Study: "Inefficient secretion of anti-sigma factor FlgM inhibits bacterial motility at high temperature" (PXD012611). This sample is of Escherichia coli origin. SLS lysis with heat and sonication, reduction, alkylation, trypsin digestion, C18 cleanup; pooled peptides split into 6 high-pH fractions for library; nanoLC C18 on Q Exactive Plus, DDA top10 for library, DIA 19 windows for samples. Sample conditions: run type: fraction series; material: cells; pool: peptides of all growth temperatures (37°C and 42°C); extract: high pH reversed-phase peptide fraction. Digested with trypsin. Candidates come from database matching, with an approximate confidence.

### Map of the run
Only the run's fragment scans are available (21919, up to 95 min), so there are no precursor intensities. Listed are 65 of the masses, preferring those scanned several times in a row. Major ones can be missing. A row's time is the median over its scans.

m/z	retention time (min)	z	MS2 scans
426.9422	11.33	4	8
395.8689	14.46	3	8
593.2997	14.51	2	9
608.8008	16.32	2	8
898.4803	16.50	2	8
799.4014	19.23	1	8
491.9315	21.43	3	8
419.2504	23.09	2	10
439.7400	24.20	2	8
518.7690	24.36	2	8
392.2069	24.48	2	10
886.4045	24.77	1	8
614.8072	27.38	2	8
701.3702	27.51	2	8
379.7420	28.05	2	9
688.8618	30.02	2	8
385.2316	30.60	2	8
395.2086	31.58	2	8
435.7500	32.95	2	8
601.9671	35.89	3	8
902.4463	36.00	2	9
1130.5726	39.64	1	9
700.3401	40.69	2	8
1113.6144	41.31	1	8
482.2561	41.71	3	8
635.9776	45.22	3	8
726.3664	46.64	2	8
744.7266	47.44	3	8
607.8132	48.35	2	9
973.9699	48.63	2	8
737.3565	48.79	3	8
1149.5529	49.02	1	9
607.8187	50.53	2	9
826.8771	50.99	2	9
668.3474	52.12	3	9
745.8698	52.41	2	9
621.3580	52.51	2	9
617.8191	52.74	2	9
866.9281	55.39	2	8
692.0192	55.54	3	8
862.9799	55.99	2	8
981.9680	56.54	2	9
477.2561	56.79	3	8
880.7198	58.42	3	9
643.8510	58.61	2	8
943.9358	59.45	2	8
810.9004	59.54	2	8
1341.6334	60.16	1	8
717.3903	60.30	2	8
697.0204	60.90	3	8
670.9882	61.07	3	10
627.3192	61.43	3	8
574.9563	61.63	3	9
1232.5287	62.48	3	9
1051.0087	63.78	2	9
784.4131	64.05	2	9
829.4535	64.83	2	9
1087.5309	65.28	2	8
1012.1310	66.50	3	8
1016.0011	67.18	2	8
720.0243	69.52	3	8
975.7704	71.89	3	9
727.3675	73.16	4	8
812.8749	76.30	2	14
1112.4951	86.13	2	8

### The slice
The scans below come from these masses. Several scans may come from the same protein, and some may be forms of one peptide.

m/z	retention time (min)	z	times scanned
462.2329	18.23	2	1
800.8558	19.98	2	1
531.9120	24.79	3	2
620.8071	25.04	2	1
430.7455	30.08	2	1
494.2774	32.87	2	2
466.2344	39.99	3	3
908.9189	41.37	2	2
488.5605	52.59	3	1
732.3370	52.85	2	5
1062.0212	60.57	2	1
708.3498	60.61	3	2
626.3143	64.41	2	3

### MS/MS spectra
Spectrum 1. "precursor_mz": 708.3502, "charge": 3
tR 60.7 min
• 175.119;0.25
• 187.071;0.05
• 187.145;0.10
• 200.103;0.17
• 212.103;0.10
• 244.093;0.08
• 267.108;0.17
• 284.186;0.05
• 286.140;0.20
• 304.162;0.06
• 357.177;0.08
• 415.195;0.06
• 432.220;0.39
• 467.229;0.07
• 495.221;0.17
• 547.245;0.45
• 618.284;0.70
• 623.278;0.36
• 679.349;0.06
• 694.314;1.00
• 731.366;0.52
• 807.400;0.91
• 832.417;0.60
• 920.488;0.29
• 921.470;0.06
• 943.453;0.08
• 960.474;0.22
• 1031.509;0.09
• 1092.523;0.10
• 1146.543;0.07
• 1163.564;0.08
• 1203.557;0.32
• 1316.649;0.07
Peptide call: HEEVQALLGDAQTIADQER
Conf.: 99%
Close rivals: none in contention
From: Peptide chain release factor 1 (prfA, P0A7I2)
Interpreted peaks: 175.12 is y1, 187.07 is internal DA, 200.10 is internal QA, 244.09 is internal DQ, 267.11 is b2, 286.14 is internal LGD, 304.16 is y2, 357.18 is y6-18^2, 415.20 is y3-17, 432.22 is y3, 495.22 is b4, 547.25 is y4, 618.28 is y5, 623.28 is b5, 694.31 is b6, 731.37 is y6, 807.40 is b7, 832.42 is y7, 920.49 is b8, 943.45 is y8-17, 960.47 is y8, 1031.51 is y9, 1092.52 is b10, 1146.54 is y10, 1163.56 is b11, 1203.56 is y11, 1316.65 is y12

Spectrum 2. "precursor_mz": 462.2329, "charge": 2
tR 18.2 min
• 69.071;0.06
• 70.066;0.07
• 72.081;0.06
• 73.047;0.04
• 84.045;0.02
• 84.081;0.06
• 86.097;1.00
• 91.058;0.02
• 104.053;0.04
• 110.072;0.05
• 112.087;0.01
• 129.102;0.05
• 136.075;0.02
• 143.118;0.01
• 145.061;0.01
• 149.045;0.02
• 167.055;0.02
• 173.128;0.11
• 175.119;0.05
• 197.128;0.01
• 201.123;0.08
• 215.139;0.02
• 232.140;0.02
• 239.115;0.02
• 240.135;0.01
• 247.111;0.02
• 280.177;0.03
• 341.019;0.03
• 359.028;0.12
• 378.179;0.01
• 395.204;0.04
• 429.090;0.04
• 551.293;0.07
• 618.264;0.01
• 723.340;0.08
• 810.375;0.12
Peptide call: ISGDGVYGR
Conf.: 99%
Close rivals: none in contention
From: Peptide chain release factor 1 (prfA, P0A7I2)
Interpreted peaks: 72.08 is Imm-V, 86.10 is Imm-L/I, 112.09 is Imm-R-17, 136.08 is Imm-Y, 145.06 is internal SG, 173.13 is a2, 175.12 is y1, 201.12 is b2, 232.14 is y2, 240.14 is b3-18, 378.18 is y3-17, 395.20 is y3, 551.29 is y5, 723.34 is y7, 810.38 is y8

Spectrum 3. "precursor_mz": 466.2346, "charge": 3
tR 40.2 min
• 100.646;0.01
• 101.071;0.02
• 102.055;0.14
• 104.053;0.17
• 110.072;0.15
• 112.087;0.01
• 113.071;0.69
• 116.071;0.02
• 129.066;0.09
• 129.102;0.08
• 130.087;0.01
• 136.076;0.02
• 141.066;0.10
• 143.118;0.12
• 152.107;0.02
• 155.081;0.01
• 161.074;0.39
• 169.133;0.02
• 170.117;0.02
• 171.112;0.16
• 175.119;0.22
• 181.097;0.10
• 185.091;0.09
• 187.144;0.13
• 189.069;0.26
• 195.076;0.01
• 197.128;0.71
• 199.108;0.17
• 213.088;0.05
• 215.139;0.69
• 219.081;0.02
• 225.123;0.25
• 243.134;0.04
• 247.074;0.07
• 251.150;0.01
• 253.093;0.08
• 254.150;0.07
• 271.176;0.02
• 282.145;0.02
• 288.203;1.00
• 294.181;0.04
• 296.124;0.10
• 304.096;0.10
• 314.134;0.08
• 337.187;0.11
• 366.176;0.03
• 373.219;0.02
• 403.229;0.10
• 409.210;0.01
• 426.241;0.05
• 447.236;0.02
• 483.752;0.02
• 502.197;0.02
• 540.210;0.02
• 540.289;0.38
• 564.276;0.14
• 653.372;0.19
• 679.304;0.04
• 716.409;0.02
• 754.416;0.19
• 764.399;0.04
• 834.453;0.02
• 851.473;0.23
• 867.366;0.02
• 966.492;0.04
Peptide call: ELGMDPTIHDIR
Conf.: 99%
Close rivals: none in contention
From: Glycine--tRNA ligase alpha subunit (glyQ, P00960)
Interpreted peaks: 102.06 is a1, 104.05 is Imm-M, 110.07 is Imm-H, 112.09 is Imm-R-17, 143.12 is internal LG-28, 161.07 is internal GM-28, 171.11 is internal LG, 175.12 is y1, 181.10 is internal PT-18, 185.09 is internal DP-28, 189.07 is internal GM, 199.11 is internal PT, 213.09 is internal DP, 215.14 is a2, 219.08 is internal MD-28, 225.12 is b2-18, 243.13 is b2, 247.07 is internal MD, 251.15 is internal IH, 253.09 is internal HD, 271.18 is y2-17, 282.15 is b3-18, 288.20 is y2, 296.12 is internal DPT-18, 304.10 is internal GMD, 314.13 is internal DPT, 366.18 is internal IHD, 403.23 is y3, 426.24 is y7^2, 483.75 is y8^2, 540.29 is y4, 564.28 is internal PTIHD, 653.37 is y5, 754.42 is y6, 834.45 is y7-17, 851.47 is y7, 966.49 is y8

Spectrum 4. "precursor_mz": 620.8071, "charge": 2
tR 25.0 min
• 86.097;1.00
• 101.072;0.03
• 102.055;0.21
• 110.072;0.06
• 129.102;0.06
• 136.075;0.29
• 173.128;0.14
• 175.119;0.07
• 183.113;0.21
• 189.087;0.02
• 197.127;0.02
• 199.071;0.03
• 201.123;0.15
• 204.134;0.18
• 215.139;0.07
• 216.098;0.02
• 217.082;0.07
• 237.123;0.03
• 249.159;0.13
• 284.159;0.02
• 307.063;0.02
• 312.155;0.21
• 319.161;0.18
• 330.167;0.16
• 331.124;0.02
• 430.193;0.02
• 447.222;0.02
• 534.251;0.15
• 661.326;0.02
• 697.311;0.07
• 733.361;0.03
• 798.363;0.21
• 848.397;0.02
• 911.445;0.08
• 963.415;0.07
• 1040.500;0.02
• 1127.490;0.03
Peptide call: LSEITYSQN[Deamidated]GK
Conf.: 99%
Close rivals: none in contention
From: Outer-membrane lipoprotein LolB (lolB, P61321)
Interpreted peaks: 86.10 is Imm-L/I, 101.07 is Imm-Q, 102.06 is Imm-E, 129.10 is y1-18, 136.08 is Imm-Y, 173.13 is a2, 183.11 is b2-18, 189.09 is internal SE-28, 197.13 is internal IT-18, 199.07 is internal SE-18, 201.12 is b2, 204.13 is y2, 215.14 is internal IT, 216.10 is internal SQ, 217.08 is internal SE, 312.16 is b3-18, 319.16 is y3, 330.17 is b3, 331.12 is internal SQN[Deamidated], 430.19 is y4-17, 447.22 is y4, 534.25 is y5, 697.31 is y6, 798.36 is y7, 911.45 is y8, 1040.50 is y9

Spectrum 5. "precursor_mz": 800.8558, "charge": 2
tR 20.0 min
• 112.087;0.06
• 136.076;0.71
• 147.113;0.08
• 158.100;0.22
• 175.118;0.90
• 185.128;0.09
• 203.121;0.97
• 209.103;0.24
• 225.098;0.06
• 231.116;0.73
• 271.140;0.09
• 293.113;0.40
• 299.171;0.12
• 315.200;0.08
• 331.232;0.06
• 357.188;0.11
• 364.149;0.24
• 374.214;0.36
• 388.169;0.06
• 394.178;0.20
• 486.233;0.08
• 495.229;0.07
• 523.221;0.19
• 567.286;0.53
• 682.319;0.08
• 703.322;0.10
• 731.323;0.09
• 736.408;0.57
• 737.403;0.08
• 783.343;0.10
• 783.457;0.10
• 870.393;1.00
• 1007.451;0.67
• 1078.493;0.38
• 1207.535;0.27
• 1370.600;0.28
Peptide call: MVYEAHSTDYQTR
Conf.: 99%
Close rivals: none in contention
From: D-tagatose-1,6-bisphosphate aldolase subunit GatZ (gatZ, Q8X7H4)
Interpreted peaks: 112.09 is Imm-R-17, 136.08 is Imm-Y, 175.12 is y1, 203.12 is a2, 209.10 is internal AH, 225.10 is internal HS, 231.12 is b2, 293.11 is internal YE, 364.15 is internal YEA, 394.18 is b3, 495.23 is y8-18^2, 523.22 is b4, 567.29 is y4, 682.32 is y5, 703.32 is a6, 731.32 is b6, 870.39 is y7, 1007.45 is y8, 1078.49 is y9, 1207.54 is y10, 1370.60 is y11

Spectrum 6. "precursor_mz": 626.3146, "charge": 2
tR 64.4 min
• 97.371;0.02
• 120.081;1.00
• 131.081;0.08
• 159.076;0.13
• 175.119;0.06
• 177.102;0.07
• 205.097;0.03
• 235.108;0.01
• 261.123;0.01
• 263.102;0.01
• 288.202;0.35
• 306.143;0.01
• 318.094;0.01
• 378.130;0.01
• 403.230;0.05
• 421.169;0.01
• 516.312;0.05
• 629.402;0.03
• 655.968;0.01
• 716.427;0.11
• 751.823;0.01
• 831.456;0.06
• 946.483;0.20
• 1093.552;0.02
Peptide call: TGFN[Deamidated]DSLLDIR
Conf.: 99%
Close rivals: none in contention
From: D-tagatose-1,6-bisphosphate aldolase subunit GatZ (gatZ, Q8X7H4)
Interpreted peaks: 120.08 is Imm-F, 131.08 is a2, 159.08 is b2, 175.12 is y1, 177.10 is internal GF-28, 205.10 is internal GF, 235.11 is internal FN[Deamidated]-28, 263.10 is internal FN[Deamidated], 288.20 is y2, 306.14 is b3, 318.09 is internal N[Deamidated]DS, 378.13 is internal FN[Deamidated]D, 403.23 is y3, 421.17 is b4, 516.31 is y4, 629.40 is y5, 716.43 is y6, 831.46 is y7, 946.48 is y8, 1093.55 is y9

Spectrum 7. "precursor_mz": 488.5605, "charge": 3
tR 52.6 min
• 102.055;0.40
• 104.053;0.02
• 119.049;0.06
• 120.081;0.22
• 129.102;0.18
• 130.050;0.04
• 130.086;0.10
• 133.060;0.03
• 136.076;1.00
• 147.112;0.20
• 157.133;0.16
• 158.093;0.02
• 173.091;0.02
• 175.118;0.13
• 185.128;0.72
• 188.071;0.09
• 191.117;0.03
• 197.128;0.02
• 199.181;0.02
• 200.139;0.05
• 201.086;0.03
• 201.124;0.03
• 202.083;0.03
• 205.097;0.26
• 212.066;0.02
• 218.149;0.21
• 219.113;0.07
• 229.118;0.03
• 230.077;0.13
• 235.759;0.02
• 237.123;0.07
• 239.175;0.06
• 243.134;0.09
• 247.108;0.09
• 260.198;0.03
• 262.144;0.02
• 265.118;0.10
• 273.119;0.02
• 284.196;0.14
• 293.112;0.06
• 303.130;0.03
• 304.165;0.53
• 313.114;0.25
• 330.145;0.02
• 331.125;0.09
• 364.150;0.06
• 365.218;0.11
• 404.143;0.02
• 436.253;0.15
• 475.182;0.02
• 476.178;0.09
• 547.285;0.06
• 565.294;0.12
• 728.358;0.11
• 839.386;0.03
Peptide call: NDTYLEYEAFAK
Conf.: 99%
Close rivals: none in contention
From: Nucleoside-specific channel-forming protein Tsx (tsx, P0A928)
Interpreted peaks: 102.06 is Imm-E, 120.08 is Imm-F, 129.10 is y1-18, 130.09 is y1-17, 136.08 is Imm-Y, 147.11 is y1, 173.09 is internal EA-28, 191.12 is internal AF-28, 200.14 is y2-18, 201.09 is internal EA, 201.12 is y2-17, 202.08 is a2, 212.07 is b2-18, 218.15 is y2, 219.11 is internal AF, 230.08 is b2, 237.12 is internal TY-28, 243.13 is internal LE, 247.11 is internal TY-18, 265.12 is internal TY, 293.11 is internal EY, 303.13 is a3, 313.11 is b3-18, 331.13 is b3, 364.15 is internal YEA, 365.22 is y3, 436.25 is y4, 476.18 is b4-18, 547.29 is y5-18, 565.29 is y5, 728.36 is y6, 839.39 is y7-18

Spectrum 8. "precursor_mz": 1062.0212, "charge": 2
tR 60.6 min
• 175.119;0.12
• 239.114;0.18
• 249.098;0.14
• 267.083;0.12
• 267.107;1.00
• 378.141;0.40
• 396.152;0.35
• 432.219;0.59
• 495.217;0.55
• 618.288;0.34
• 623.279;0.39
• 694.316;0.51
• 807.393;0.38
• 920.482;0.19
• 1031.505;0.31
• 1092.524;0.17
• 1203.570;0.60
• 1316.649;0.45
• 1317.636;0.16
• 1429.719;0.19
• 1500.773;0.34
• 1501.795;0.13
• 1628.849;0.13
Same neutral mass as scan 1, at another charge and at about the same time. Shared peaks include that scan's b8, b10, y1, y3, y5, y9, y11 and y12.
Peptide call: HEEVQALLGDAQTIADQER
Conf.: 99%
Close rivals: none in contention
From: Peptide chain release factor 1 (prfA, P0A7I2)
Interpreted peaks: 175.12 is y1, 239.11 is a2, 249.10 is b2-18, 267.11 is b2, 378.14 is b3-18, 396.15 is b3, 432.22 is y3, 495.22 is b4, 618.29 is y5, 623.28 is b5, 694.32 is b6, 807.39 is b7, 920.48 is b8, 1031.51 is y9, 1092.52 is b10, 1203.57 is y11, 1316.65 is y12, 1429.72 is y13, 1500.77 is y14, 1628.85 is y15

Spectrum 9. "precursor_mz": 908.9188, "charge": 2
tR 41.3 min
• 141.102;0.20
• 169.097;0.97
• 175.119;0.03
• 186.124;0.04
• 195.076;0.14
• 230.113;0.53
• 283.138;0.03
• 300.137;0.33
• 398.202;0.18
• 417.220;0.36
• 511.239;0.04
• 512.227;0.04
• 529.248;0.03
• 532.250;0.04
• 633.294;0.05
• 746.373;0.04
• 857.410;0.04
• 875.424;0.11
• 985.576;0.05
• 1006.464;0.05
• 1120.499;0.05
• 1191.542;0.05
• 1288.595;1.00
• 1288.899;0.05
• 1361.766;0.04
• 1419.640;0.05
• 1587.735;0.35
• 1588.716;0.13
Peptide call: TQPAMPANMELTDGGQR
Conf.: 99%
Close rivals: none in contention
From: Outer-membrane lipoprotein LolB (lolB, P61321)
Interpreted peaks: 141.10 is internal PA-28, 169.10 is internal PA, 175.12 is y1, 230.11 is b2, 283.14 is internal PAN, 300.14 is internal PAM, 398.20 is b4, 417.22 is y4, 511.24 is b5-18, 529.25 is b5, 532.25 is y5, 633.29 is y6, 746.37 is y7, 857.41 is y8-18, 875.42 is y8, 1006.46 is y9, 1120.50 is y10, 1191.54 is y11, 1288.60 is y12, 1419.64 is y13, 1587.74 is y15

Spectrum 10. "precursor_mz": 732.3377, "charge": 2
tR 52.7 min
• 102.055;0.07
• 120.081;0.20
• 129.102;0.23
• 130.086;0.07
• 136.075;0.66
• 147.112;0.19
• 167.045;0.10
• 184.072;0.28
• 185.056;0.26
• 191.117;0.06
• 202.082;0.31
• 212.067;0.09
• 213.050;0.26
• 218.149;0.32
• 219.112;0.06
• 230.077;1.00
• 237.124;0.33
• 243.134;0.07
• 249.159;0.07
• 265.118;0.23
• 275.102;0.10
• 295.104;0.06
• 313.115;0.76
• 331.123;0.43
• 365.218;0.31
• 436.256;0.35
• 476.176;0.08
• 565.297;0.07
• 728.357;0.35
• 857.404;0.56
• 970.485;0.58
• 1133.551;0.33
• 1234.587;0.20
Same neutral mass as scan 7, at another charge and at about the same time. The peaks in common include scan 7's b2, b3, y1, y2, y3, y4, y5 and y6.
Peptide call: NDTYLEYEAFAK
Conf.: 99%
Close rivals: none in contention
From: Nucleoside-specific channel-forming protein Tsx (tsx, P0A928)
Interpreted peaks: 102.06 is Imm-E, 120.08 is Imm-F, 129.10 is y1-18, 130.09 is y1-17, 136.08 is Imm-Y, 147.11 is y1, 191.12 is internal AF-28, 202.08 is a2, 212.07 is b2-18, 213.05 is b2-17, 218.15 is y2, 219.11 is internal AF, 230.08 is b2, 237.12 is internal TY-28, 243.13 is internal LE, 265.12 is internal TY, 313.12 is b3-18, 331.12 is b3, 365.22 is y3, 436.26 is y4, 476.18 is b4-18, 565.30 is y5, 728.36 is y6, 857.40 is y7, 970.49 is y8, 1133.55 is y9, 1234.59 is y10

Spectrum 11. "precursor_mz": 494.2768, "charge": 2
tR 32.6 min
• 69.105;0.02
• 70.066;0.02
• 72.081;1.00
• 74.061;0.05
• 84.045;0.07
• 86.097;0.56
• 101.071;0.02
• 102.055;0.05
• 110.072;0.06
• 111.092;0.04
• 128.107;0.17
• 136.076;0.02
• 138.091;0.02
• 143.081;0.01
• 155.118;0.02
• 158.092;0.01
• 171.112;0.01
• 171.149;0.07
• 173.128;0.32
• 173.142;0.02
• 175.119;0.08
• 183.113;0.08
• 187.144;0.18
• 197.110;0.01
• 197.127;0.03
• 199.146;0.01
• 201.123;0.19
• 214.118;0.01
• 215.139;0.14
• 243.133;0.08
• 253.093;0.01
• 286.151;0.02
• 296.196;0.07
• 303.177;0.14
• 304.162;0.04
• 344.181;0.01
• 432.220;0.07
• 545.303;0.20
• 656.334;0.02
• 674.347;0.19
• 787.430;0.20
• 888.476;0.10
Peptide call: VTLEIEQR
Conf.: 99%
Close rivals: none in contention
From: Intermembrane phospholipid transport system binding protein MlaD (mlaD, P64605)
Interpreted peaks: 72.08 is Imm-V, 74.06 is Imm-T, 84.05 is Imm-E-18, 86.10 is Imm-L/I, 101.07 is Imm-Q, 102.06 is Imm-E, 158.09 is y1-17, 173.13 is a2, 175.12 is y1, 183.11 is b2-18, 187.14 is internal TL-28, 197.13 is internal TL-18, 201.12 is b2, 215.14 is internal TL, 243.13 is internal LE, 286.15 is y2-17, 296.20 is b3-18, 303.18 is y2, 344.18 is internal TLE, 432.22 is y3, 545.30 is y4, 656.33 is y5-18, 674.35 is y5, 787.43 is y6, 888.48 is y7

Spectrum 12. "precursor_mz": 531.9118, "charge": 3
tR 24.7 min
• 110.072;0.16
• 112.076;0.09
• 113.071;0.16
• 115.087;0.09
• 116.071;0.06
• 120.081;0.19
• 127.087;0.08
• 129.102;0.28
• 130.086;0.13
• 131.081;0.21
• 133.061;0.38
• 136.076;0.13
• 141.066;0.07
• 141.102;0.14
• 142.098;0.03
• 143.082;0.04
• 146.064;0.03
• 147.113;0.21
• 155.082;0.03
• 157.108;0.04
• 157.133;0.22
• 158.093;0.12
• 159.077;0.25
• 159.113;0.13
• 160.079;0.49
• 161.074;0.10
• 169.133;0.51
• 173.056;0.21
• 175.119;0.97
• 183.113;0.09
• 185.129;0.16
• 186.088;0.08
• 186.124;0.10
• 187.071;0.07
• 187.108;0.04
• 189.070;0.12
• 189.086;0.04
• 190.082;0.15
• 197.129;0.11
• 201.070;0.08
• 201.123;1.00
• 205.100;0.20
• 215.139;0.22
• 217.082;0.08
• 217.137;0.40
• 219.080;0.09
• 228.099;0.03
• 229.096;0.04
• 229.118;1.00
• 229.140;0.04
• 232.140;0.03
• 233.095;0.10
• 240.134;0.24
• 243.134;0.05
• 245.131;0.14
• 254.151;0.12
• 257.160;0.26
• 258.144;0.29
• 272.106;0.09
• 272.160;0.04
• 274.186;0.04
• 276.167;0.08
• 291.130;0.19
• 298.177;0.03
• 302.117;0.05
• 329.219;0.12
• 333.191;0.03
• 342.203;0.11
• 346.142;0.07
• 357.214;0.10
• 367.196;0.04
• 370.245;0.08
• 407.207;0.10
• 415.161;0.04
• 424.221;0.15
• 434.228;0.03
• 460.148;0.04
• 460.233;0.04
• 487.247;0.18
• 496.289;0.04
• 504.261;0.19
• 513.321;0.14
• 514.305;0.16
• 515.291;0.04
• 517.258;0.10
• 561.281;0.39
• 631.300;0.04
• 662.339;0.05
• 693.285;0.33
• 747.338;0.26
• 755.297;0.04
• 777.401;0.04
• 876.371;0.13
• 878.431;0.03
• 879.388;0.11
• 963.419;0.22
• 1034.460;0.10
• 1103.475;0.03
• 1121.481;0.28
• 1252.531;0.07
Peptide call: VEIMSASEGEHGGYK
Conf.: 99%
Close rivals: none in contention
From: Peptide chain release factor 1 (prfA, P0A7I2)
Interpreted peaks: 110.07 is Imm-H, 129.10 is y1-18, 130.09 is y1-17, 136.08 is Imm-Y, 147.11 is y1, 201.12 is a2, 229.12 is b2, 342.20 is b3, 367.20 is y3, 424.22 is y4, 561.28 is y5, 631.30 is b6, 747.34 is y7, 876.37 is y8, 963.42 is y9, 1034.46 is y10, 1103.48 is y11-18, 1121.48 is y11, 1252.53 is y12

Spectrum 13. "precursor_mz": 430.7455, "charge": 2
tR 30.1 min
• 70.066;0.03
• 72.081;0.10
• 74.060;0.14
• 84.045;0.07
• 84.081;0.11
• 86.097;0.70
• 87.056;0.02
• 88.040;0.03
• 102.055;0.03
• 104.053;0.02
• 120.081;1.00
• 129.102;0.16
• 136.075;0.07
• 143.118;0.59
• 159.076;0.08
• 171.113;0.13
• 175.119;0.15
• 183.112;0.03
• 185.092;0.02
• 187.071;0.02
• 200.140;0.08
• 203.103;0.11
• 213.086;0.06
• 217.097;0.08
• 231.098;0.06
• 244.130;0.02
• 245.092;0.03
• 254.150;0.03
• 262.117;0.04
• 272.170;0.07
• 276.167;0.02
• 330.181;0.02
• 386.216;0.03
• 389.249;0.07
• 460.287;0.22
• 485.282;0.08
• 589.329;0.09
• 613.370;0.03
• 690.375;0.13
Peptide call: GLTEALTR
Conf.: 99%
Close rivals: none in contention
From: D-tagatose-1,6-bisphosphate aldolase subunit GatZ (gatZ, Q8X7H4)
Interpreted peaks: 74.06 is Imm-T, 84.05 is Imm-E-18, 86.10 is Imm-L/I, 102.06 is Imm-E, 143.12 is a2, 171.11 is b2, 175.12 is y1, 203.10 is internal TE-28, 213.09 is internal TE-18, 231.10 is internal TE, 254.15 is b3-18, 276.17 is y2, 389.25 is y3, 460.29 is y4, 589.33 is y5, 690.38 is y6

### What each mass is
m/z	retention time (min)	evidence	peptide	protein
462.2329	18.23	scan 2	ISGDGVYGR	prfA
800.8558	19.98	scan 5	MVYEAHSTDYQTR	gatZ
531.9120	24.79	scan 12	VEIMSASEGEHGGYK	prfA
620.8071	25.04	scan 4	LSEITYSQN[Deamidated]GK	lolB
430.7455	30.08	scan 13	GLTEALTR	gatZ
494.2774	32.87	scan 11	VTLEIEQR	mlaD
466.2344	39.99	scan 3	ELGMDPTIHDIR	glyQ
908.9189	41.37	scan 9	TQPAMPANMELTDGGQR	lolB
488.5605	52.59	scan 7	NDTYLEYEAFAK	tsx
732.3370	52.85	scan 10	NDTYLEYEAFAK	tsx
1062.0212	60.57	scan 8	HEEVQALLGDAQTIADQER	prfA
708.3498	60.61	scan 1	HEEVQALLGDAQTIADQER	prfA
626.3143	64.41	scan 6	TGFN[Deamidated]DSLLDIR	gatZ

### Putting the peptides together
- Scans 1, 2, 8 and 12: 3 peptides of Peptide chain release factor 1 (prfA, P0A7I2). These scans cover residues 16-34, 146-160 and 166-174 of its 360 residues.
- Scans 4 and 9: 2 peptides of Outer-membrane lipoprotein LolB (lolB, P61321). These scans cover residues 157-167 and 180-196 of its 207 residues.
- Scans 5, 6 and 13: 3 peptides of D-tagatose-1,6-bisphosphate aldolase subunit GatZ (gatZ, Q8X7H4). These scans cover residues 208-215, 252-264 and 332-342 of its 420 residues.